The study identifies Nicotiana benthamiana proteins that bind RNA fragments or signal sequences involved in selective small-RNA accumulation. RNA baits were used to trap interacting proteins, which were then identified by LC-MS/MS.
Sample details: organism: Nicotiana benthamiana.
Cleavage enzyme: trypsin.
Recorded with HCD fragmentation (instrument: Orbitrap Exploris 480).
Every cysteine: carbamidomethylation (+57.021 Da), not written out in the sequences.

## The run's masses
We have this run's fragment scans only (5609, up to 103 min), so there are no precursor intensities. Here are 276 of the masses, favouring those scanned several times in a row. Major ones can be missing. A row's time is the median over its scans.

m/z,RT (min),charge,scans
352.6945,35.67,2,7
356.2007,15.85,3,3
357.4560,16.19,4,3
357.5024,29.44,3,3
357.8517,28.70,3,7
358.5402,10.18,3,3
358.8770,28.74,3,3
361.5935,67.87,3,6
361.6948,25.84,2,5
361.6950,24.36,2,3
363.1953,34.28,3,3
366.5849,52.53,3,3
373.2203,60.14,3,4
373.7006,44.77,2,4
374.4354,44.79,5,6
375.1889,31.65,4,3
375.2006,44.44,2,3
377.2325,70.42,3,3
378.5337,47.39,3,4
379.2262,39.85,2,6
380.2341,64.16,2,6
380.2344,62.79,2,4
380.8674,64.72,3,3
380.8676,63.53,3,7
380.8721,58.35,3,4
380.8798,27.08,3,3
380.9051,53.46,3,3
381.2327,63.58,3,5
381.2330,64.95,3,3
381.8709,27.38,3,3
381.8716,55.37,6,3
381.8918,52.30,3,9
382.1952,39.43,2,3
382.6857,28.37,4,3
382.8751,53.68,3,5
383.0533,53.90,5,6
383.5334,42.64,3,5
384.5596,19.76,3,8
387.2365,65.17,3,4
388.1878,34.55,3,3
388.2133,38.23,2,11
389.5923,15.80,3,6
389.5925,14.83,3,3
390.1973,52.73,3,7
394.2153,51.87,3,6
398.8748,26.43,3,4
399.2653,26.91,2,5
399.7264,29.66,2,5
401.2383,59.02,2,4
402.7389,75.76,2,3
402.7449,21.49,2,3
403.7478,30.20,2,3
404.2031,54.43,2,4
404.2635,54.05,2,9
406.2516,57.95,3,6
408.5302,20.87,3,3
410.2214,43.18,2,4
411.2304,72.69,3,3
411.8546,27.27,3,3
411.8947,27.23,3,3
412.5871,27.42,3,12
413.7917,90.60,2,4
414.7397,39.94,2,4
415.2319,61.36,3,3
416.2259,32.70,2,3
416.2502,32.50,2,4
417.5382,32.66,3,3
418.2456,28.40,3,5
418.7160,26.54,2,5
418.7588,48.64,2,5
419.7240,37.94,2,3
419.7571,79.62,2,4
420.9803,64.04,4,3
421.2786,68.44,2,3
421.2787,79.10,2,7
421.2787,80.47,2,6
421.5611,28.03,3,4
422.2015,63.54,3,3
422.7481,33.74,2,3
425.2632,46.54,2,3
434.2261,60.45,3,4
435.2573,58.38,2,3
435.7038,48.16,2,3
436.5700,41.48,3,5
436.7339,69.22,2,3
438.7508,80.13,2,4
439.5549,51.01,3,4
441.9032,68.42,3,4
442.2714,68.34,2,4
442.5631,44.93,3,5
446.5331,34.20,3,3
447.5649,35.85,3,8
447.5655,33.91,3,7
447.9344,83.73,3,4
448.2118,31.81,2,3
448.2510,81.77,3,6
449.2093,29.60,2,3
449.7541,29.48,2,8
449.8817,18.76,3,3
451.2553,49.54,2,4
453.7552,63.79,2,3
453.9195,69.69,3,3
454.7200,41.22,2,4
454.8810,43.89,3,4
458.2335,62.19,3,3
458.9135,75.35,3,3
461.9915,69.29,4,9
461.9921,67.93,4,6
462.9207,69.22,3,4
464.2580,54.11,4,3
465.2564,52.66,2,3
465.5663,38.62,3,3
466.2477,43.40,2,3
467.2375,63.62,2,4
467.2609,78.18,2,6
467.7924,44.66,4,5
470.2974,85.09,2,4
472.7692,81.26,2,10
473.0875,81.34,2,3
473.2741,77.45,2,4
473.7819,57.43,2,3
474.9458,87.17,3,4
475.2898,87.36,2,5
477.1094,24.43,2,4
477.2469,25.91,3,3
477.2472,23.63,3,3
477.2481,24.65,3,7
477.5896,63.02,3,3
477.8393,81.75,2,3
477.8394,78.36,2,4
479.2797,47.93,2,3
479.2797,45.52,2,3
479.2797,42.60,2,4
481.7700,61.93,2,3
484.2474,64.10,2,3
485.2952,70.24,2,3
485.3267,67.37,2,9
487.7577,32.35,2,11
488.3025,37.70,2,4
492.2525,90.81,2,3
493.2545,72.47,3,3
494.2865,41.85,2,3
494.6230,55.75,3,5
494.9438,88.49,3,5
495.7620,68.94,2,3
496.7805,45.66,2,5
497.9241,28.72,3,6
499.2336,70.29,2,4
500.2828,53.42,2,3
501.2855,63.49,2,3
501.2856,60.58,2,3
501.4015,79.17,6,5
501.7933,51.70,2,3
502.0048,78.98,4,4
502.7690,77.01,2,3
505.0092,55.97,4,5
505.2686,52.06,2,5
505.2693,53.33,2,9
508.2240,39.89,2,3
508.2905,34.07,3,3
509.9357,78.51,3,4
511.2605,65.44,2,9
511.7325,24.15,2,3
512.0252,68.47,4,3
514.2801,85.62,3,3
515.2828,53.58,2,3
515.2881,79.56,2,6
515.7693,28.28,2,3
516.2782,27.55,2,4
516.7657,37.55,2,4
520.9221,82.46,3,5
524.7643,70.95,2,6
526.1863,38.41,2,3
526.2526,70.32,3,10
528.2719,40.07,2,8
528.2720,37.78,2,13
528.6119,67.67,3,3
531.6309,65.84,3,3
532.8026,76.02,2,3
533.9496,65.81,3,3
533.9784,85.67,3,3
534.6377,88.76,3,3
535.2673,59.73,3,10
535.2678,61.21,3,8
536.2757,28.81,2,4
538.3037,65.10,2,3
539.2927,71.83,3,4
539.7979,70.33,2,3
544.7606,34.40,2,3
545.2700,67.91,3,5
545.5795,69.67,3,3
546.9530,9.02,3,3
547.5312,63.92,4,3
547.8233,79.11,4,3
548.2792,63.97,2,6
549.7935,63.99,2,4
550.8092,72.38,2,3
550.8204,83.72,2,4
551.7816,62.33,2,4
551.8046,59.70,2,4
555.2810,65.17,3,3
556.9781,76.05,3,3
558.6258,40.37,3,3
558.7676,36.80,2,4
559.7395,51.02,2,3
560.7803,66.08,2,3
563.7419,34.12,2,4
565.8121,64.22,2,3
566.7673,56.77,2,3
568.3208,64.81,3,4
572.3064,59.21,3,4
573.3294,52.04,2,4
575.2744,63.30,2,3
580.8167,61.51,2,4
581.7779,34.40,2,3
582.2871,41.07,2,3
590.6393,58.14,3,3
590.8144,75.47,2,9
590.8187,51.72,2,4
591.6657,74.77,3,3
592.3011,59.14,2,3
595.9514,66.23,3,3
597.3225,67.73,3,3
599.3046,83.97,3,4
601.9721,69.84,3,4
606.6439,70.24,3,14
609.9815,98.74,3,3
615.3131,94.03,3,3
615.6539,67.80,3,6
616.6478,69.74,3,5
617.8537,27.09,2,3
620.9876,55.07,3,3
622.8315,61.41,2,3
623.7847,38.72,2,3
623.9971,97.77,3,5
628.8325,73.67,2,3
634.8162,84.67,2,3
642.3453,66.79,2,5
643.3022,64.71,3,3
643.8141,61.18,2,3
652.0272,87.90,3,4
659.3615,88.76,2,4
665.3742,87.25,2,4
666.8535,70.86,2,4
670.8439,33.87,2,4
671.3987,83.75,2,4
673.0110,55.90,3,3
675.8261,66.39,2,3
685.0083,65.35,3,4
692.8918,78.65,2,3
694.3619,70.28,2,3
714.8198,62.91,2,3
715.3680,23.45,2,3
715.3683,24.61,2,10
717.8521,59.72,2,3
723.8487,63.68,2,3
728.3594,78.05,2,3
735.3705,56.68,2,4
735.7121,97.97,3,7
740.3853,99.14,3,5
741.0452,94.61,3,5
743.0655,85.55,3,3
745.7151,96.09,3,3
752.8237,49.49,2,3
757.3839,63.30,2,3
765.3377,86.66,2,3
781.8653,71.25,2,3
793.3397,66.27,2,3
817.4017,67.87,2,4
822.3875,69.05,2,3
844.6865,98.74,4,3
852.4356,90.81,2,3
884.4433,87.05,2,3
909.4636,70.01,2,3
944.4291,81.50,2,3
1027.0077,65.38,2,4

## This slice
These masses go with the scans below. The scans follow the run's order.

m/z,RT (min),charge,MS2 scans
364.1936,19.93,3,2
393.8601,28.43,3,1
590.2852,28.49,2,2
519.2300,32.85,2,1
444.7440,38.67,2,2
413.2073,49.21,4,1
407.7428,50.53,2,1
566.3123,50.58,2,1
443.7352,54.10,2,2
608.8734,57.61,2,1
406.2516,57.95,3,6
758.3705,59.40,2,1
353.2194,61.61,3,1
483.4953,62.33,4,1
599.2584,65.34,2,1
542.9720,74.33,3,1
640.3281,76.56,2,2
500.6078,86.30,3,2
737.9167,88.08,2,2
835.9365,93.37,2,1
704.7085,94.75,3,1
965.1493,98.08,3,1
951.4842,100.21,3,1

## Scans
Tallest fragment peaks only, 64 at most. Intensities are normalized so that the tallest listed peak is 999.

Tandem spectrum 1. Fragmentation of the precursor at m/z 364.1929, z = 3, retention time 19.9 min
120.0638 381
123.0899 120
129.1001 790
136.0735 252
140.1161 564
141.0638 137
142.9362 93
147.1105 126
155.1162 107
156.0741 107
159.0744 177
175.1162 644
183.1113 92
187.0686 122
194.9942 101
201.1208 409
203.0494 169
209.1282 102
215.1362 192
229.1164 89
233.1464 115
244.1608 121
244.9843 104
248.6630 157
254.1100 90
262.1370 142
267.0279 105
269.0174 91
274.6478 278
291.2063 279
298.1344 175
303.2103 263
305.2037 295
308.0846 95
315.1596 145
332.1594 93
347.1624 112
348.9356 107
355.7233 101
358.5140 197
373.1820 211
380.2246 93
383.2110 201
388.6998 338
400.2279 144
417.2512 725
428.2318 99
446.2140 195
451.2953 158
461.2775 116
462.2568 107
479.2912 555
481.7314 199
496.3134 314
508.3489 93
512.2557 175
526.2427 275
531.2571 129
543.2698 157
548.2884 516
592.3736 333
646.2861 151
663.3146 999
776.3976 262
Likeliest peptide: KADIDMNKR
Chance of being right: 99%
Competing matches: nothing close
Assignments:
120.0638 381 unknown
123.0899 120 unknown
129.1001 790 unknown
136.0735 252 unknown
140.1161 564 unknown
141.0638 137 unknown
142.9362 93 unknown
147.1105 126 unknown
155.1162 107 unknown
156.0741 107 unknown
159.0744 177 unknown
175.1162 644 y1
183.1113 92 b2-NH3
187.0686 122 unknown
194.9942 101 unknown
201.1208 409 unknown
203.0494 169 unknown
209.1282 102 y3^2
215.1362 192 unknown
229.1164 89 unknown
233.1464 115 unknown
244.1608 121 unknown
244.9843 104 unknown
248.6630 157 unknown
254.1100 90 unknown
262.1370 142 unknown
267.0279 105 unknown
269.0174 91 unknown
274.6478 278 y4^2
291.2063 279 unknown
298.1344 175 b3-NH3
303.2103 263 y2
305.2037 295 unknown
308.0846 95 unknown
315.1596 145 b3
332.1594 93 y5^2
347.1624 112 unknown
348.9356 107 unknown
355.7233 101 unknown
358.5140 197 precursor-NH3^3
373.1820 211 unknown
380.2246 93 unknown
383.2110 201 unknown
388.6998 338 y6^2
400.2279 144 y3-NH3
417.2512 725 y3
428.2318 99 unknown
446.2140 195 y7^2
451.2953 158 unknown
461.2775 116 unknown
462.2568 107 unknown
479.2912 555 unknown
481.7314 199 y8^2
496.3134 314 unknown
508.3489 93 unknown
512.2557 175 unknown
526.2427 275 b5-NH3
531.2571 129 y4-NH3
543.2698 157 b5
548.2884 516 y4
592.3736 333 unknown
646.2861 151 y5-NH3
663.3146 999 y5
776.3976 262 y6

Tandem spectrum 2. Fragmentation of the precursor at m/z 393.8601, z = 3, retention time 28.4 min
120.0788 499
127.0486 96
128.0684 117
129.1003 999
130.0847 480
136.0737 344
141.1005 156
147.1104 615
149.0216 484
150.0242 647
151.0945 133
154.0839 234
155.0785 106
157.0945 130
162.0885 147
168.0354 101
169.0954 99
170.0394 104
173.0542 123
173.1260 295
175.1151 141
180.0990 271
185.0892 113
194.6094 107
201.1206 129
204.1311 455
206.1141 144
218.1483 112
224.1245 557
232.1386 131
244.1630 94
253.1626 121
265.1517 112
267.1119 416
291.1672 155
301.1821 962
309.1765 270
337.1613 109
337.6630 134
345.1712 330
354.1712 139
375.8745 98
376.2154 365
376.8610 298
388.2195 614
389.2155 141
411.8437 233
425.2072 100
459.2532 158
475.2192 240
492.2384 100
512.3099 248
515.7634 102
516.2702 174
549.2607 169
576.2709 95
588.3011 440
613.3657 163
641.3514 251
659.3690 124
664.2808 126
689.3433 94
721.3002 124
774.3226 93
Likeliest peptide: KTDFGDGASPGK
Chance of being right: 99%
Competing matches: nothing close
Assignments:
120.0788 499 immonium F
127.0486 96 unknown
128.0684 117 unknown
129.1003 999 y1-H2O
130.0847 480 y1-NH3
136.0737 344 unknown
141.1005 156 unknown
147.1104 615 y1
149.0216 484 unknown
150.0242 647 unknown
151.0945 133 y3^2
154.0839 234 unknown
155.0785 106 unknown
157.0945 130 unknown
162.0885 147 unknown
168.0354 101 unknown
169.0954 99 unknown
170.0394 104 unknown
173.0542 123 unknown
173.1260 295 unknown
175.1151 141 unknown
180.0990 271 unknown
185.0892 113 unknown
194.6094 107 y4^2
201.1206 129 unknown
204.1311 455 y2
206.1141 144 unknown
218.1483 112 unknown
224.1245 557 unknown
232.1386 131 unknown
244.1630 94 unknown
253.1626 121 unknown
265.1517 112 unknown
267.1119 416 unknown
291.1672 155 unknown
301.1821 962 y3
309.1765 270 unknown
337.1613 109 unknown
337.6630 134 unknown
345.1712 330 b3
354.1712 139 unknown
375.8745 98 unknown
376.2154 365 unknown
376.8610 298 unknown
388.2195 614 unknown
389.2155 141 unknown
411.8437 233 unknown
425.2072 100 unknown
459.2532 158 y5
475.2192 240 unknown
492.2384 100 b4
512.3099 248 unknown
515.7634 102 unknown
516.2702 174 y6
549.2607 169 b5
576.2709 95 unknown
588.3011 440 unknown
613.3657 163 unknown
641.3514 251 unknown
659.3690 124 unknown
664.2808 126 b6
689.3433 94 unknown
721.3002 124 b7
774.3226 93 b8-H2O

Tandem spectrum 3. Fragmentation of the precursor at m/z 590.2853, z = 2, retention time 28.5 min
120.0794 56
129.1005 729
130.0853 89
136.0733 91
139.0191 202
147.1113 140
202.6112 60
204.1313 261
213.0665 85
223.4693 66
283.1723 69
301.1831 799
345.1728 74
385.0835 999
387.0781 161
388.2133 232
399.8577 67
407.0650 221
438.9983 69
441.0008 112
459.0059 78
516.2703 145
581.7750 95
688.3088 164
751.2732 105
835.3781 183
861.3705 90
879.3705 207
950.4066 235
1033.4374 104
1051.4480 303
Same neutral mass as scan 2, at another charge and at about the same time. The peaks in common include scan 2's b3, y1, y2, y3 and y6.
Likeliest peptide: KTDFGDGASPGK
Chance of being right: 99%
Competing matches: nothing close
Assignments:
120.0794 56 immonium F
129.1005 729 y1-H2O
130.0853 89 y1-NH3
136.0733 91 unknown
139.0191 202 unknown
147.1113 140 y1
202.6112 60 unknown
204.1313 261 y2
213.0665 85 unknown
223.4693 66 unknown
283.1723 69 y3-H2O
301.1831 799 y3
345.1728 74 b3
385.0835 999 unknown
387.0781 161 unknown
388.2133 232 y4
399.8577 67 unknown
407.0650 221 unknown
438.9983 69 unknown
441.0008 112 unknown
459.0059 78 unknown
516.2703 145 y6
581.7750 95 unknown
688.3088 164 unknown
751.2732 105 unknown
835.3781 183 y9
861.3705 90 unknown
879.3705 207 b9
950.4066 235 y10
1033.4374 104 b11
1051.4480 303 y11

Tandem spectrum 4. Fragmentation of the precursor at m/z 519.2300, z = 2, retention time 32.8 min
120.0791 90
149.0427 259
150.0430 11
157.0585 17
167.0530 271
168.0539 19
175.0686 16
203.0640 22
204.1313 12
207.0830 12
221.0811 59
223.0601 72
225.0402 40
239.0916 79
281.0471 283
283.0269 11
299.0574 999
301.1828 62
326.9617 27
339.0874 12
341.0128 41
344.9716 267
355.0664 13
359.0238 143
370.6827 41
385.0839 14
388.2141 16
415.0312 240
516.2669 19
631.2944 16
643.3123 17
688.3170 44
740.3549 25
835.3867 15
Likeliest peptide: SDFGDGASPGK
Chance of being right: 90%
Competing matches: nothing close
Assignments:
120.0791 90 immonium F
149.0427 259 unknown
150.0430 11 unknown
157.0585 17 unknown
167.0530 271 unknown
168.0539 19 unknown
175.0686 16 a2
203.0640 22 b2
204.1313 12 y2
207.0830 12 unknown
221.0811 59 unknown
223.0601 72 unknown
225.0402 40 unknown
239.0916 79 unknown
281.0471 283 unknown
283.0269 11 unknown
299.0574 999 unknown
301.1828 62 y3
326.9617 27 unknown
339.0874 12 unknown
341.0128 41 unknown
344.9716 267 unknown
355.0664 13 unknown
359.0238 143 unknown
370.6827 41 unknown
385.0839 14 unknown
388.2141 16 y4
415.0312 240 unknown
516.2669 19 y6
631.2944 16 y7
643.3123 17 unknown
688.3170 44 y8
740.3549 25 unknown
835.3867 15 y9

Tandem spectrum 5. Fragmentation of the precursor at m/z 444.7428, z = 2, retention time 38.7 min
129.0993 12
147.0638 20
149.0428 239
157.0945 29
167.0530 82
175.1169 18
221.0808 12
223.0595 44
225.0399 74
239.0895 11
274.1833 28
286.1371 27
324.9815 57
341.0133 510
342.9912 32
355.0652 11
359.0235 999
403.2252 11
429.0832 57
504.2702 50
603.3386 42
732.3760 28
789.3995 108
Likeliest peptide: VGEVTEVR
Chance of being right: 90%
Competing matches: nothing close
Assignments:
129.0993 12 a2
147.0638 20 unknown
149.0428 239 unknown
157.0945 29 b2
167.0530 82 unknown
175.1169 18 y1
221.0808 12 unknown
223.0595 44 unknown
225.0399 74 unknown
239.0895 11 unknown
274.1833 28 y2
286.1371 27 b3
324.9815 57 unknown
341.0133 510 unknown
342.9912 32 unknown
355.0652 11 unknown
359.0235 999 unknown
403.2252 11 y3
429.0832 57 unknown
504.2702 50 y4
603.3386 42 y5
732.3760 28 y6
789.3995 108 y7

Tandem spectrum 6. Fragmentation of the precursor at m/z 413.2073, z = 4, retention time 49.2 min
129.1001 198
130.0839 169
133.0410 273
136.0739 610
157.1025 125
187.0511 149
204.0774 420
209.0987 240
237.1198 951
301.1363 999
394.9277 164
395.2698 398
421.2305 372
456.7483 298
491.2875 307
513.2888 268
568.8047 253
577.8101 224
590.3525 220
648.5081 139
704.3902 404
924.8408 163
Likeliest peptide: TYCAEIAHNVSTRK
Chance of being right: 90%
Competing matches: nothing close
Assignments:
129.1001 198 y1-H2O
130.0839 169 y1-NH3
133.0410 273 immonium C(cam)
136.0739 610 immonium Y
157.1025 125 unknown
187.0511 149 unknown
204.0774 420 unknown
209.0987 240 int AH
237.1198 951 a2
301.1363 999 unknown
394.9277 164 unknown
395.2698 398 unknown
421.2305 372 y7^2
456.7483 298 y8^2
491.2875 307 y4
513.2888 268 y9^2
568.8047 253 y10-H2O^2
577.8101 224 y10^2
590.3525 220 y5
648.5081 139 unknown
704.3902 404 y6
924.8408 163 unknown

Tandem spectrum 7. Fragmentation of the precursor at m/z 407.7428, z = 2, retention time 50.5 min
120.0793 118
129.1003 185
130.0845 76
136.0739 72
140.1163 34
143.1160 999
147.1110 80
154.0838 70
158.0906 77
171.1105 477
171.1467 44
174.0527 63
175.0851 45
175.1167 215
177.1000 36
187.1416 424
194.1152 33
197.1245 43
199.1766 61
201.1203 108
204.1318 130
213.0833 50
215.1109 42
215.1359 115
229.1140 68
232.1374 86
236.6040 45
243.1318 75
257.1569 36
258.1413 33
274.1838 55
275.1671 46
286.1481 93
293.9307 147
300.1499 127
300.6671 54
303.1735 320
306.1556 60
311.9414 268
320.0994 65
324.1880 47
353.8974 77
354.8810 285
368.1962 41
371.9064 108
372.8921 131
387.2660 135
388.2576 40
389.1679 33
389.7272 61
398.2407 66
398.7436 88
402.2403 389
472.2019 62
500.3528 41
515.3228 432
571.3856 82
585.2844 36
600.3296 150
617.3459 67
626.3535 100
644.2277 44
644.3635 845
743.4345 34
Likeliest peptide: AVELVAGR
Chance of being right: 98%
Competing matches: nothing close
Assignments:
120.0793 118 unknown
129.1003 185 unknown
130.0845 76 unknown
136.0739 72 unknown
140.1163 34 unknown
143.1160 999 a2
147.1110 80 unknown
154.0838 70 unknown
158.0906 77 y1-NH3
171.1105 477 b2
171.1467 44 unknown
174.0527 63 unknown
175.0851 45 unknown
175.1167 215 y1
177.1000 36 unknown
187.1416 424 unknown
194.1152 33 unknown
197.1245 43 unknown
199.1766 61 unknown
201.1203 108 int VE-CO
204.1318 130 unknown
213.0833 50 unknown
215.1109 42 y2-NH3
215.1359 115 int EL-CO
229.1140 68 int VE
232.1374 86 y2
236.6040 45 unknown
243.1318 75 int EL
257.1569 36 unknown
258.1413 33 unknown
274.1838 55 unknown
275.1671 46 unknown
286.1481 93 y3-NH3
293.9307 147 unknown
300.1499 127 b3
300.6671 54 unknown
303.1735 320 y3
306.1556 60 unknown
311.9414 268 unknown
320.0994 65 unknown
324.1880 47 unknown
353.8974 77 unknown
354.8810 285 unknown
368.1962 41 unknown
371.9064 108 unknown
372.8921 131 unknown
387.2660 135 unknown
388.2576 40 unknown
389.1679 33 unknown
389.7272 61 unknown
398.2407 66 unknown
398.7436 88 unknown
402.2403 389 y4
472.2019 62 unknown
500.3528 41 unknown
515.3228 432 y5
571.3856 82 unknown
585.2844 36 unknown
600.3296 150 unknown
617.3459 67 unknown
626.3535 100 y6-H2O
644.2277 44 unknown
644.3635 845 y6
743.4345 34 y7

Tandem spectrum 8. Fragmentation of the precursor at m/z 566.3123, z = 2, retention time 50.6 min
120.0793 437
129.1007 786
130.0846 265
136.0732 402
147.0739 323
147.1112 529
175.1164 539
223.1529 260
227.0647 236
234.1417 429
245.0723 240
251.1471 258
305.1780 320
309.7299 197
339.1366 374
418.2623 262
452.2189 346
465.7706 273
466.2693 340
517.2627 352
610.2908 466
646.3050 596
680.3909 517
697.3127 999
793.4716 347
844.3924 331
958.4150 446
Likeliest peptide: NSHIVYLASK
Chance of being right: 99%
Competing matches: nothing close
Assignments:
120.0793 437 unknown
129.1007 786 y1-H2O
130.0846 265 y1-NH3
136.0732 402 immonium Y
147.0739 323 unknown
147.1112 529 y1
175.1164 539 unknown
223.1529 260 unknown
227.0647 236 unknown
234.1417 429 y2
245.0723 240 unknown
251.1471 258 unknown
305.1780 320 y3
309.7299 197 unknown
339.1366 374 b3
418.2623 262 y4
452.2189 346 b4
465.7706 273 y8^2
466.2693 340 unknown
517.2627 352 unknown
610.2908 466 unknown
646.3050 596 unknown
680.3909 517 y6
697.3127 999 unknown
793.4716 347 y7
844.3924 331 unknown
958.4150 446 unknown

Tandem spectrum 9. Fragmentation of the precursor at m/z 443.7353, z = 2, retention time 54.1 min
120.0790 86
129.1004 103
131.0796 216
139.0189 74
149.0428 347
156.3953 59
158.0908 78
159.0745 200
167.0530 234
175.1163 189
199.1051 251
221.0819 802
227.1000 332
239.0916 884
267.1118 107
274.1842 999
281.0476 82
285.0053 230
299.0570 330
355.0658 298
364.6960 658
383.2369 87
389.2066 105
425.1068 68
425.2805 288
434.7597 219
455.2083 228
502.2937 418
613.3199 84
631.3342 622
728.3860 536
Likeliest peptide: GTPELDVR
Chance of being right: 99%
Competing matches: nothing close
Assignments:
120.0790 86 unknown
129.1004 103 unknown
131.0796 216 a2
139.0189 74 unknown
149.0428 347 unknown
156.3953 59 unknown
158.0908 78 y1-NH3
159.0745 200 b2
167.0530 234 unknown
175.1163 189 y1
199.1051 251 int TP
221.0819 802 unknown
227.1000 332 int PE
239.0916 884 unknown
267.1118 107 unknown
274.1842 999 y2
281.0476 82 unknown
285.0053 230 unknown
299.0570 330 unknown
355.0658 298 unknown
364.6960 658 y6^2
383.2369 87 unknown
389.2066 105 y3
425.1068 68 unknown
425.2805 288 unknown
434.7597 219 unknown
455.2083 228 int PELD
502.2937 418 y4
613.3199 84 y5-H2O
631.3342 622 y5
728.3860 536 y6

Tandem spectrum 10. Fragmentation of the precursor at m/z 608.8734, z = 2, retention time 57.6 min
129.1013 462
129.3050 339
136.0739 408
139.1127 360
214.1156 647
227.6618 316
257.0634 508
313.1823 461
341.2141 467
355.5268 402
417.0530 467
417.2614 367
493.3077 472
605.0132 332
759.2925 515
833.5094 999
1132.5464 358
Likeliest peptide: AAAVAPPAVKPPK
Chance of being right: 90%
Competing matches: nothing close
Assignments:
129.1013 462 y1-H2O
129.3050 339 unknown
136.0739 408 unknown
139.1127 360 unknown
214.1156 647 b3
227.6618 316 unknown
257.0634 508 unknown
313.1823 461 b4
341.2141 467 y3
355.5268 402 unknown
417.0530 467 unknown
417.2614 367 y8^2
493.3077 472 int PPAVK
605.0132 332 unknown
759.2925 515 unknown
833.5094 999 y8
1132.5464 358 unknown

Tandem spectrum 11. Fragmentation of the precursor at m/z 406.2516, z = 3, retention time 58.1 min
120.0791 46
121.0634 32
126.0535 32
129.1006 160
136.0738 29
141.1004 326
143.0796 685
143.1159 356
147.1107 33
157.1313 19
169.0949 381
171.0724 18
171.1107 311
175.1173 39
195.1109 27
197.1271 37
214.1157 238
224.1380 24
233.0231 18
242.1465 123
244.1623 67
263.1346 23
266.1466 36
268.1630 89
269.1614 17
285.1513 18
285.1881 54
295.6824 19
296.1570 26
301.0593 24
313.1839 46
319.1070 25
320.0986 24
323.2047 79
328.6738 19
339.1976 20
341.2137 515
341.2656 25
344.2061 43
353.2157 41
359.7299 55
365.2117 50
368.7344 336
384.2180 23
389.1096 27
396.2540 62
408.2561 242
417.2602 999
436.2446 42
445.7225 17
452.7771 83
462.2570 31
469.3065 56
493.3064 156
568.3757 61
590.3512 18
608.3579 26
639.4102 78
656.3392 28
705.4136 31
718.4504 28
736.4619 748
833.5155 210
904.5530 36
The same neutral mass as scan 10, in a different charge state and at about the same time. The peaks in common include that scan's b3, b4, y3, y8 and y8^2.
Likeliest peptide: AAAVAPPAVKPPK
Chance of being right: 99%
Competing matches: nothing close
Assignments:
120.0791 46 unknown
121.0634 32 unknown
126.0535 32 unknown
129.1006 160 y1-H2O
136.0738 29 unknown
141.1004 326 int AP-CO
143.0796 685 b2
143.1159 356 unknown
147.1107 33 y1
157.1313 19 unknown
169.0949 381 int AP
171.0724 18 unknown
171.1107 311 y3^2
175.1173 39 unknown
195.1109 27 int PP
197.1271 37 unknown
214.1157 238 b3
224.1380 24 unknown
233.0231 18 unknown
242.1465 123 int AAV
244.1623 67 y2
263.1346 23 unknown
266.1466 36 int APP
268.1630 89 int VAP
269.1614 17 unknown
285.1513 18 unknown
285.1881 54 a4
295.6824 19 unknown
296.1570 26 unknown
301.0593 24 unknown
313.1839 46 b4
319.1070 25 unknown
320.0986 24 unknown
323.2047 79 y3-H2O
328.6738 19 unknown
339.1976 20 int AVAP
341.2137 515 y3
341.2656 25 unknown
344.2061 43 unknown
353.2157 41 unknown
359.7299 55 unknown
365.2117 50 int VAPP
368.7344 336 y7^2
384.2180 23 b5
389.1096 27 unknown
396.2540 62 int PAVK
408.2561 242 unknown
417.2602 999 y8^2
436.2446 42 unknown
445.7225 17 unknown
452.7771 83 y9^2
462.2570 31 unknown
469.3065 56 y4
493.3064 156 int PPAVK
568.3757 61 y5
590.3512 18 unknown
608.3579 26 unknown
639.4102 78 y6
656.3392 28 unknown
705.4136 31 unknown
718.4504 28 unknown
736.4619 748 y7
833.5155 210 y8
904.5530 36 y9

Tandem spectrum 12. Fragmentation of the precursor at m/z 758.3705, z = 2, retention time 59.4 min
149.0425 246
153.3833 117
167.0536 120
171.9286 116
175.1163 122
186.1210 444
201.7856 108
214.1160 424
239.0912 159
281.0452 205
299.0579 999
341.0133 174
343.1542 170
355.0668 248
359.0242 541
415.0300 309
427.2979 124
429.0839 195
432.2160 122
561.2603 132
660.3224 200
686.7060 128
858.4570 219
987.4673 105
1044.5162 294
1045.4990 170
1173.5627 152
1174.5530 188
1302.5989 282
Likeliest peptide: NVEEGEVVVEEQR
Chance of being right: 99%
Competing matches: nothing close
Assignments:
149.0425 246 unknown
153.3833 117 unknown
167.0536 120 unknown
171.9286 116 unknown
175.1163 122 y1
186.1210 444 a2
201.7856 108 unknown
214.1160 424 b2
239.0912 159 unknown
281.0452 205 unknown
299.0579 999 unknown
341.0133 174 unknown
343.1542 170 b3
355.0668 248 unknown
359.0242 541 unknown
415.0300 309 unknown
427.2979 124 unknown
429.0839 195 unknown
432.2160 122 y3
561.2603 132 y4
660.3224 200 y5
686.7060 128 unknown
858.4570 219 y7
987.4673 105 unknown
1044.5162 294 y9
1045.4990 170 unknown
1173.5627 152 y10
1174.5530 188 unknown
1302.5989 282 y11

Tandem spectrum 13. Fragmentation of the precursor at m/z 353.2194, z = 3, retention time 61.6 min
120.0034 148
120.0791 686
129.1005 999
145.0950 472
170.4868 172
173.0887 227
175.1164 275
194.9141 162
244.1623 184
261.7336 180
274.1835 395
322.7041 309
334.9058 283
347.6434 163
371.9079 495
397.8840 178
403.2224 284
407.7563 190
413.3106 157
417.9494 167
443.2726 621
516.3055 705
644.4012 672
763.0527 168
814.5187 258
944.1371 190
Likeliest peptide: ATAGLKLEVR
Chance of being right: 90%
Competing matches: nothing close
Assignments:
120.0034 148 unknown
120.0791 686 unknown
129.1005 999 unknown
145.0950 472 a2
170.4868 172 unknown
173.0887 227 b2
175.1164 275 y1
194.9141 162 unknown
244.1623 184 unknown
261.7336 180 unknown
274.1835 395 y2
322.7041 309 y5^2
334.9058 283 unknown
347.6434 163 unknown
371.9079 495 unknown
397.8840 178 unknown
403.2224 284 y3
407.7563 190 y7^2
413.3106 157 unknown
417.9494 167 unknown
443.2726 621 y8^2
516.3055 705 y4
644.4012 672 y5
763.0527 168 unknown
814.5187 258 unknown
944.1371 190 unknown

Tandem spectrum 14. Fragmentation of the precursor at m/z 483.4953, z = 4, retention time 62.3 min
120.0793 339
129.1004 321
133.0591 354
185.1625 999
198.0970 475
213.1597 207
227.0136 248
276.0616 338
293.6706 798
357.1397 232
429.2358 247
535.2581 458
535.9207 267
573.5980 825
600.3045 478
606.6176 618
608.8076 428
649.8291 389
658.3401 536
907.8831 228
Likeliest peptide: IVDCQVMLDRDTGRPR
Chance of being right: 90%
Competing matches: nothing close
Assignments:
120.0793 339 unknown
129.1004 321 unknown
133.0591 354 unknown
185.1625 999 a2
198.0970 475 unknown
213.1597 207 b2
227.0136 248 unknown
276.0616 338 int DC
293.6706 798 y5^2
357.1397 232 unknown
429.2358 247 y7^2
535.2581 458 y13^3
535.9207 267 unknown
573.5980 825 y14^3
600.3045 478 unknown
606.6176 618 y15^3
608.8076 428 y10^2
649.8291 389 y11-NH3^2
658.3401 536 y11^2
907.8831 228 unknown

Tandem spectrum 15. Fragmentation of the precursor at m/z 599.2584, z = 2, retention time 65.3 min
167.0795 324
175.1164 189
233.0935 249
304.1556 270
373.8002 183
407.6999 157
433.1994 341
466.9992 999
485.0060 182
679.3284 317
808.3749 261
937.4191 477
Likeliest peptide: EMEEFVEER
Chance of being right: 99%
Competing matches: nothing close
Assignments:
167.0795 324 unknown
175.1164 189 y1
233.0935 249 a2
304.1556 270 y2
373.8002 183 unknown
407.6999 157 unknown
433.1994 341 y3
466.9992 999 unknown
485.0060 182 unknown
679.3284 317 y5
808.3749 261 y6
937.4191 477 y7

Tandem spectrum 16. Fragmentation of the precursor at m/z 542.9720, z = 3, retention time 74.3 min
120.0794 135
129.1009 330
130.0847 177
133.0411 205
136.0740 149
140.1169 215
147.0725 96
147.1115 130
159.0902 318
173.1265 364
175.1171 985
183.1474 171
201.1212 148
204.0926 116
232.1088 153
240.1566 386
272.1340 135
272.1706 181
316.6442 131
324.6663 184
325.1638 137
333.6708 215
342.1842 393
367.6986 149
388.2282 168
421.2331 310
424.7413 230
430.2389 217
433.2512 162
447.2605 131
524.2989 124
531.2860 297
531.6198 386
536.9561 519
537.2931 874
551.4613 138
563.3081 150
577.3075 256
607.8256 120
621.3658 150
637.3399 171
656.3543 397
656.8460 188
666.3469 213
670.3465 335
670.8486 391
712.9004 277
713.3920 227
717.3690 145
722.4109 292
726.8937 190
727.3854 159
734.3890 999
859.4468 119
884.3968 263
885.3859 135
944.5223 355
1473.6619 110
Likeliest peptide: QRQNRPIPYWIR
Chance of being right: 99%
Competing matches: nothing close
Assignments:
120.0794 135 unknown
129.1009 330 unknown
130.0847 177 unknown
133.0411 205 unknown
136.0740 149 immonium Y
140.1169 215 unknown
147.0725 96 unknown
147.1115 130 unknown
159.0902 318 immonium W
173.1265 364 unknown
175.1171 985 y1
183.1474 171 unknown
201.1212 148 unknown
204.0926 116 unknown
232.1088 153 unknown
240.1566 386 unknown
272.1340 135 unknown
272.1706 181 unknown
316.6442 131 unknown
324.6663 184 unknown
325.1638 137 unknown
333.6708 215 b5-NH3^2
342.1842 393 b5^2
367.6986 149 y5^2
388.2282 168 unknown
421.2331 310 unknown
424.7413 230 unknown
430.2389 217 unknown
433.2512 162 unknown
447.2605 131 unknown
524.2989 124 unknown
531.2860 297 unknown
531.6198 386 unknown
536.9561 519 precursor-H2O^3
537.2931 874 precursor-NH3^3
551.4613 138 unknown
563.3081 150 unknown
577.3075 256 b9^2
607.8256 120 unknown
621.3658 150 unknown
637.3399 171 y4
656.3543 397 unknown
656.8460 188 unknown
666.3469 213 unknown
670.3465 335 b10^2
670.8486 391 b10^2 isotope
712.9004 277 unknown
713.3920 227 unknown
717.3690 145 y5-NH3
722.4109 292 unknown
726.8937 190 b11^2
727.3854 159 unknown
734.3890 999 y5
859.4468 119 unknown
884.3968 263 unknown
885.3859 135 unknown
944.5223 355 y7
1473.6619 110 unknown

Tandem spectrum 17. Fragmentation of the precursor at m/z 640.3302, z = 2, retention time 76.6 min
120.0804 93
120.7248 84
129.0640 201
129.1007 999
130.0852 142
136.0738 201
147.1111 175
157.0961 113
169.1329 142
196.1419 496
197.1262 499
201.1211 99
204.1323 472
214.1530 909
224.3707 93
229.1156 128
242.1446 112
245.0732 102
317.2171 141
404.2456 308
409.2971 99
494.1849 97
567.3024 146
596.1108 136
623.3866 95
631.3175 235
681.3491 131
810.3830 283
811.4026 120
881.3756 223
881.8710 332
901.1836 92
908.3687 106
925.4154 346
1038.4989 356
Likeliest peptide: QILDENYSLGK
Chance of being right: 99%
Competing matches: nothing close
Assignments:
120.0804 93 unknown
120.7248 84 unknown
129.0640 201 unknown
129.1007 999 y1-H2O
130.0852 142 y1-NH3
136.0738 201 immonium Y
147.1111 175 y1
157.0961 113 unknown
169.1329 142 unknown
196.1419 496 unknown
197.1262 499 unknown
201.1211 99 int SL
204.1323 472 y2
214.1530 909 a2
224.3707 93 unknown
229.1156 128 int LD
242.1446 112 b2
245.0732 102 int DE
317.2171 141 y3
404.2456 308 y4
409.2971 99 unknown
494.1849 97 int ENYS
567.3024 146 y5
596.1108 136 unknown
623.3866 95 unknown
631.3175 235 precursor-H2O^2
681.3491 131 y6
810.3830 283 y7
811.4026 120 unknown
881.3756 223 unknown
881.8710 332 unknown
901.1836 92 unknown
908.3687 106 unknown
925.4154 346 y8
1038.4989 356 y9

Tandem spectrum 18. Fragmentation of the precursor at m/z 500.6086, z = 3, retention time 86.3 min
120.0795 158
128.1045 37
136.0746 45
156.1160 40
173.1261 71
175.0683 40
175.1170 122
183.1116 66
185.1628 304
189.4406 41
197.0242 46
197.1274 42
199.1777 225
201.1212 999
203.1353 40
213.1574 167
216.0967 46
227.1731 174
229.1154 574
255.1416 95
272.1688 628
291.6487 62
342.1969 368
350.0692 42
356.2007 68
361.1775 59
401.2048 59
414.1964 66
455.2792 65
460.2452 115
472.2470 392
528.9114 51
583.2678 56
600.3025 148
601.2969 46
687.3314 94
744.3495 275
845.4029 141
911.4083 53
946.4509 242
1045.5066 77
Likeliest peptide: DLLIVTTGSQAEPR
Chance of being right: 99%
Competing matches: nothing close
Assignments:
120.0795 158 unknown
128.1045 37 unknown
136.0746 45 unknown
156.1160 40 unknown
173.1261 71 unknown
175.0683 40 unknown
175.1170 122 y1
183.1116 66 unknown
185.1628 304 int IV-CO
189.4406 41 unknown
197.0242 46 unknown
197.1274 42 unknown
199.1777 225 int LL-CO
201.1212 999 a2
203.1353 40 unknown
213.1574 167 int IV
216.0967 46 int SQ
227.1731 174 int LL
229.1154 574 b2
255.1416 95 y2-NH3
272.1688 628 y2
291.6487 62 y5-H2O^2
342.1969 368 b3
350.0692 42 unknown
356.2007 68 unknown
361.1775 59 unknown
401.2048 59 y3
414.1964 66 y8-H2O^2
455.2792 65 b4
460.2452 115 unknown
472.2470 392 y4
528.9114 51 unknown
583.2678 56 y5-NH3
600.3025 148 y5
601.2969 46 unknown
687.3314 94 y6
744.3495 275 y7
845.4029 141 y8
911.4083 53 unknown
946.4509 242 y9
1045.5066 77 y10

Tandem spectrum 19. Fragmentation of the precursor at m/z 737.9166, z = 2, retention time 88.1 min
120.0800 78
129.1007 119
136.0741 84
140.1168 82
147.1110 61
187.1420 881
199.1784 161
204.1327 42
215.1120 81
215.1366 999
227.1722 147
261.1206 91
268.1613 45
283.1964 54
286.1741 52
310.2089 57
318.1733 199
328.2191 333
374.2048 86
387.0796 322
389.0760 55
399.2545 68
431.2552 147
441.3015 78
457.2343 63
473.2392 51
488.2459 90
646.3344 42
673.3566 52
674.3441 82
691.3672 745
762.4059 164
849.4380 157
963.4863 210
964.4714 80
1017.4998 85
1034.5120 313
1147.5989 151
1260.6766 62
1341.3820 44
Likeliest peptide: TIILANSAPYINGK
Chance of being right: 99%
Competing matches: nothing close
Assignments:
120.0800 78 unknown
129.1007 119 y1-H2O
136.0741 84 immonium Y
140.1168 82 unknown
147.1110 61 y1
187.1420 881 a2
199.1784 161 int II-CO
204.1327 42 y2
215.1120 81 unknown
215.1366 999 b2
227.1722 147 int II
261.1206 91 int PY
268.1613 45 unknown
283.1964 54 unknown
286.1741 52 unknown
310.2089 57 b3-H2O
318.1733 199 y3
328.2191 333 b3
374.2048 86 int PYI
387.0796 322 unknown
389.0760 55 unknown
399.2545 68 unknown
431.2552 147 y4
441.3015 78 b4
457.2343 63 unknown
473.2392 51 y9-H2O^2
488.2459 90 int PYIN
646.3344 42 unknown
673.3566 52 unknown
674.3441 82 y6-NH3
691.3672 745 y6
762.4059 164 y7
849.4380 157 y8
963.4863 210 y9
964.4714 80 unknown
1017.4998 85 y10-NH3
1034.5120 313 y10
1147.5989 151 y11
1260.6766 62 y12
1341.3820 44 unknown

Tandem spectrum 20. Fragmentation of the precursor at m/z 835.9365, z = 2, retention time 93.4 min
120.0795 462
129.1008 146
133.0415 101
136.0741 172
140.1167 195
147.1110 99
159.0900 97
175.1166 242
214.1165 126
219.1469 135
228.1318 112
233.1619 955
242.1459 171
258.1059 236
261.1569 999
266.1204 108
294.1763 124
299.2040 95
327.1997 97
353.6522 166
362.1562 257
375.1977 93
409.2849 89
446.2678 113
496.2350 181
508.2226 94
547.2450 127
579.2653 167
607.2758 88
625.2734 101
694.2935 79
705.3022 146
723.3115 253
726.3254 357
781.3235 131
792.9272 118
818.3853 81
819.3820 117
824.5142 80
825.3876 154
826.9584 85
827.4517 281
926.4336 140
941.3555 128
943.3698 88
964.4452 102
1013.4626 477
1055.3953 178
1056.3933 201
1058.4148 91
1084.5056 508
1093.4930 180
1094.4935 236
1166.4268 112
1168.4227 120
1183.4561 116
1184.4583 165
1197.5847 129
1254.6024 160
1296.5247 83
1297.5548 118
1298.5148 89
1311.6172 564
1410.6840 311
Likeliest peptide: IFVGGLASTVTESDFK
Chance of being right: 70%
Competing matches: LFVGGLASTVTESDFK (prob. 30%)
Assignments, taking the likeliest candidate:
120.0795 462 immonium F
129.1008 146 y1-H2O
133.0415 101 unknown
136.0741 172 unknown
140.1167 195 unknown
147.1110 99 y1
159.0900 97 unknown
175.1166 242 unknown
214.1165 126 int VGG
219.1469 135 unknown
228.1318 112 int GGL
233.1619 955 a2
242.1459 171 int GLA
258.1059 236 unknown
261.1569 999 b2
266.1204 108 unknown
294.1763 124 y2
299.2040 95 unknown
327.1997 97 int VGGL
353.6522 166 unknown
362.1562 257 unknown
375.1977 93 unknown
409.2849 89 unknown
446.2678 113 unknown
496.2350 181 y4
508.2226 94 unknown
547.2450 127 unknown
579.2653 167 unknown
607.2758 88 unknown
625.2734 101 y5
694.2935 79 unknown
705.3022 146 unknown
723.3115 253 unknown
726.3254 357 y6
781.3235 131 unknown
792.9272 118 unknown
818.3853 81 unknown
819.3820 117 unknown
824.5142 80 unknown
825.3876 154 y7
826.9584 85 unknown
827.4517 281 unknown
926.4336 140 y8
941.3555 128 unknown
943.3698 88 unknown
964.4452 102 unknown
1013.4626 477 y9
1055.3953 178 unknown
1056.3933 201 unknown
1058.4148 91 unknown
1084.5056 508 y10
1093.4930 180 unknown
1094.4935 236 unknown
1166.4268 112 unknown
1168.4227 120 unknown
1183.4561 116 unknown
1184.4583 165 unknown
1197.5847 129 y11
1254.6024 160 y12
1296.5247 83 unknown
1297.5548 118 unknown
1298.5148 89 unknown
1311.6172 564 y13
1410.6840 311 y14

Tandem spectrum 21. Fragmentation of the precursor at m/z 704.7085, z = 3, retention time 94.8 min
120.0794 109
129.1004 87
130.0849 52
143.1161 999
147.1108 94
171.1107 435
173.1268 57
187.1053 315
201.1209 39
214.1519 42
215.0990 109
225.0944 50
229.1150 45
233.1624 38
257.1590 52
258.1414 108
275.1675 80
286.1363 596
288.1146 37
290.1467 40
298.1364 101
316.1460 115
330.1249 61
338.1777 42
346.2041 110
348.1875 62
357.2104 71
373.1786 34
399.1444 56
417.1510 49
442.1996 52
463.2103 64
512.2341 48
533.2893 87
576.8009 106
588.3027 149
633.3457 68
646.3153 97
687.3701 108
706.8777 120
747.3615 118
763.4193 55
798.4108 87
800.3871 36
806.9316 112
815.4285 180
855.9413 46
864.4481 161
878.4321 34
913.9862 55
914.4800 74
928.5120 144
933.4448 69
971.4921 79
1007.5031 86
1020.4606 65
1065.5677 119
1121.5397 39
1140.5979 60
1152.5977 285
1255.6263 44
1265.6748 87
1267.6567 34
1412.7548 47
Likeliest peptide: GLDVDSLFISHIQVNQAQK
Chance of being right: 99%
Competing matches: nothing close
Assignments:
120.0794 109 immonium F
129.1004 87 y1-H2O
130.0849 52 y1-NH3
143.1161 999 a2
147.1108 94 y1
171.1107 435 b2
173.1268 57 int SL-CO
187.1053 315 int DV-CO
201.1209 39 int SL
214.1519 42 unknown
215.0990 109 int DV
225.0944 50 int SH
229.1150 45 int LD
233.1624 38 unknown
257.1590 52 y2-H2O
258.1414 108 a3
275.1675 80 y2
286.1363 596 b3
288.1146 37 unknown
290.1467 40 unknown
298.1364 101 int DSL-H2O
316.1460 115 int DSL
330.1249 61 int DVD
338.1777 42 int ISH
346.2041 110 y3
348.1875 62 int SLF
357.2104 71 unknown
373.1786 34 unknown
399.1444 56 unknown
417.1510 49 unknown
442.1996 52 int NQAQ
463.2103 64 int DSLF
512.2341 48 unknown
533.2893 87 y9^2
576.8009 106 y10^2
588.3027 149 y5
633.3457 68 y11^2
646.3153 97 unknown
687.3701 108 y6
706.8777 120 y12^2
747.3615 118 unknown
763.4193 55 y13^2
798.4108 87 unknown
800.3871 36 unknown
806.9316 112 y14^2
815.4285 180 y7
855.9413 46 y15-NH3^2
864.4481 161 y15^2
878.4321 34 unknown
913.9862 55 y16^2
914.4800 74 y16^2 isotope
928.5120 144 y8
933.4448 69 unknown
971.4921 79 y17^2
1007.5031 86 unknown
1020.4606 65 unknown
1065.5677 119 y9
1121.5397 39 unknown
1140.5979 60 unknown
1152.5977 285 y10
1255.6263 44 unknown
1265.6748 87 y11
1267.6567 34 unknown
1412.7548 47 y12

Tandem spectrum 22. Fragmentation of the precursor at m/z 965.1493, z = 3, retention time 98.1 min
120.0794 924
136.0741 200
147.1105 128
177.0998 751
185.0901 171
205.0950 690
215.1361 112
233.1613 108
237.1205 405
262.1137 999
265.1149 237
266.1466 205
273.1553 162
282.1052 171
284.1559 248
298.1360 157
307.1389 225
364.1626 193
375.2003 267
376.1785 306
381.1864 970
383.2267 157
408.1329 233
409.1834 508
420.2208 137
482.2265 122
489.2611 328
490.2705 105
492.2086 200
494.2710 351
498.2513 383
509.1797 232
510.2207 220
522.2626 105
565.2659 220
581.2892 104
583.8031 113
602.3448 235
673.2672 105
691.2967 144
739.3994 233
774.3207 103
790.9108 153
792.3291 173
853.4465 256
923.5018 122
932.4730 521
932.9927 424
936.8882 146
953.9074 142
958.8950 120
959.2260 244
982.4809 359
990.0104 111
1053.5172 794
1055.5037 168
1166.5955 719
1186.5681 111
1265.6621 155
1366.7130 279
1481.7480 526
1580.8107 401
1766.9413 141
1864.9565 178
Likeliest peptide: GFGFITYEDPSVVDTVIAENHIINDK
Chance of being right: 99%
Competing matches: nothing close
Assignments:
120.0794 924 immonium F
136.0741 200 immonium Y
147.1105 128 y1
177.0998 751 a2
185.0901 171 int PS
205.0950 690 b2
215.1361 112 int IT
233.1613 108 unknown
237.1205 405 int TY-CO
262.1137 999 b3
265.1149 237 int TY
266.1466 205 int PSV-H2O
273.1553 162 unknown
282.1052 171 unknown
284.1559 248 int PSV
298.1360 157 unknown
307.1389 225 unknown
364.1626 193 unknown
375.2003 267 unknown
376.1785 306 y3
381.1864 970 a4
383.2267 157 int PSVV
408.1329 233 int YED
409.1834 508 b4
420.2208 137 unknown
482.2265 122 unknown
489.2611 328 y4
490.2705 105 unknown
492.2086 200 unknown
494.2710 351 a5
498.2513 383 int PSVVD
509.1797 232 int TYED
510.2207 220 unknown
522.2626 105 b5
565.2659 220 unknown
581.2892 104 unknown
583.8031 113 y10^2
602.3448 235 y5
673.2672 105 unknown
691.2967 144 unknown
739.3994 233 y6
774.3207 103 unknown
790.9108 153 y14^2
792.3291 173 unknown
853.4465 256 y7
923.5018 122 unknown
932.4730 521 y17^2
932.9927 424 unknown
936.8882 146 unknown
953.9074 142 unknown
958.8950 120 unknown
959.2260 244 unknown
982.4809 359 y8
990.0104 111 y18^2
1053.5172 794 y9
1055.5037 168 unknown
1166.5955 719 y10
1186.5681 111 y21^2
1265.6621 155 y11
1366.7130 279 y12
1481.7480 526 y13
1580.8107 401 y14
1766.9413 141 unknown
1864.9565 178 unknown

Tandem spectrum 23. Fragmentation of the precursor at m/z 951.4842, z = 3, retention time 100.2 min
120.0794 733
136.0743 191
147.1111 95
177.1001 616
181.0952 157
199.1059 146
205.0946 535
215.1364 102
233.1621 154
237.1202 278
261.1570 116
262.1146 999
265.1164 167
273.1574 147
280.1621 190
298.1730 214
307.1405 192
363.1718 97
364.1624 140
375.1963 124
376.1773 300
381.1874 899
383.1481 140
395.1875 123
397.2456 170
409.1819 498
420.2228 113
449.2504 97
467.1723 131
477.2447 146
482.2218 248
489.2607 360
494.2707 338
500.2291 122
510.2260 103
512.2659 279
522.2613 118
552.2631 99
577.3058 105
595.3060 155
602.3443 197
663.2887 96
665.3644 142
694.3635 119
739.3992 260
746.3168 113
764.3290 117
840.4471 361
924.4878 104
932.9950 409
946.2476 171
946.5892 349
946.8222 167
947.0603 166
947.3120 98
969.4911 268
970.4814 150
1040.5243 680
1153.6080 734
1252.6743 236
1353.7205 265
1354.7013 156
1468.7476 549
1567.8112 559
Likeliest peptide: GFGFITYSDPTVVDTVIAETHIINDK
Chance of being right: 99%
Competing matches: nothing close
Assignments:
120.0794 733 immonium F
136.0743 191 immonium Y
147.1111 95 y1
177.1001 616 a2
181.0952 157 int PT-H2O
199.1059 146 int PT
205.0946 535 b2
215.1364 102 int IT
233.1621 154 int FI-CO
237.1202 278 int TY-CO
261.1570 116 int FI
262.1146 999 b3
265.1164 167 int TY
273.1574 147 unknown
280.1621 190 int PTV-H2O
298.1730 214 int PTV
307.1405 192 unknown
363.1718 97 unknown
364.1624 140 unknown
375.1963 124 unknown
376.1773 300 y3
381.1874 899 a4
383.1481 140 unknown
395.1875 123 unknown
397.2456 170 unknown
409.1819 498 b4
420.2228 113 unknown
449.2504 97 unknown
467.1723 131 int TYSD
477.2447 146 unknown
482.2218 248 unknown
489.2607 360 y4
494.2707 338 a5
500.2291 122 unknown
510.2260 103 unknown
512.2659 279 int PTVVD
522.2613 118 b5
552.2631 99 unknown
577.3058 105 y10^2
595.3060 155 unknown
602.3443 197 y5
663.2887 96 unknown
665.3644 142 unknown
694.3635 119 unknown
739.3992 260 y6
746.3168 113 unknown
764.3290 117 unknown
840.4471 361 y7
924.4878 104 y17-NH3^2
932.9950 409 y17^2
946.2476 171 unknown
946.5892 349 unknown
946.8222 167 unknown
947.0603 166 unknown
947.3120 98 unknown
969.4911 268 y8
970.4814 150 unknown
1040.5243 680 y9
1153.6080 734 y10
1252.6743 236 y11
1353.7205 265 y12
1354.7013 156 unknown
1468.7476 549 y13
1567.8112 559 y14

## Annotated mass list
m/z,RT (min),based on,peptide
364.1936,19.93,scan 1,KADIDMNKR
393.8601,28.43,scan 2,KTDFGDGASPGK
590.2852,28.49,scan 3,KTDFGDGASPGK
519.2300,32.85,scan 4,SDFGDGASPGK
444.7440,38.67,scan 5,VGEVTEVR
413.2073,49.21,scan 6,TYCAEIAHNVSTRK
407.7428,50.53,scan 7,AVELVAGR
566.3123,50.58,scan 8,NSHIVYLASK
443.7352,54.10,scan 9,GTPELDVR
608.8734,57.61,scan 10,AAAVAPPAVKPPK
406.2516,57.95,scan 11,AAAVAPPAVKPPK
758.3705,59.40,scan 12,NVEEGEVVVEEQR
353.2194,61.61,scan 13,ATAGLKLEVR
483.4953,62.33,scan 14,IVDCQVMLDRDTGRPR
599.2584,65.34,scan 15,EMEEFVEER
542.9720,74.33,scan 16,QRQNRPIPYWIR
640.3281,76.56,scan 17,QILDENYSLGK
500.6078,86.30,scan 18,DLLIVTTGSQAEPR
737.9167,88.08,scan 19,TIILANSAPYINGK
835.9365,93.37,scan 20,IFVGGLASTVTESDFK (I or L uncertain)
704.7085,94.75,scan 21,GLDVDSLFISHIQVNQAQK
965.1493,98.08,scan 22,GFGFITYEDPSVVDTVIAENHIINDK
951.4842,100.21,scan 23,GFGFITYSDPTVVDTVIAETHIINDK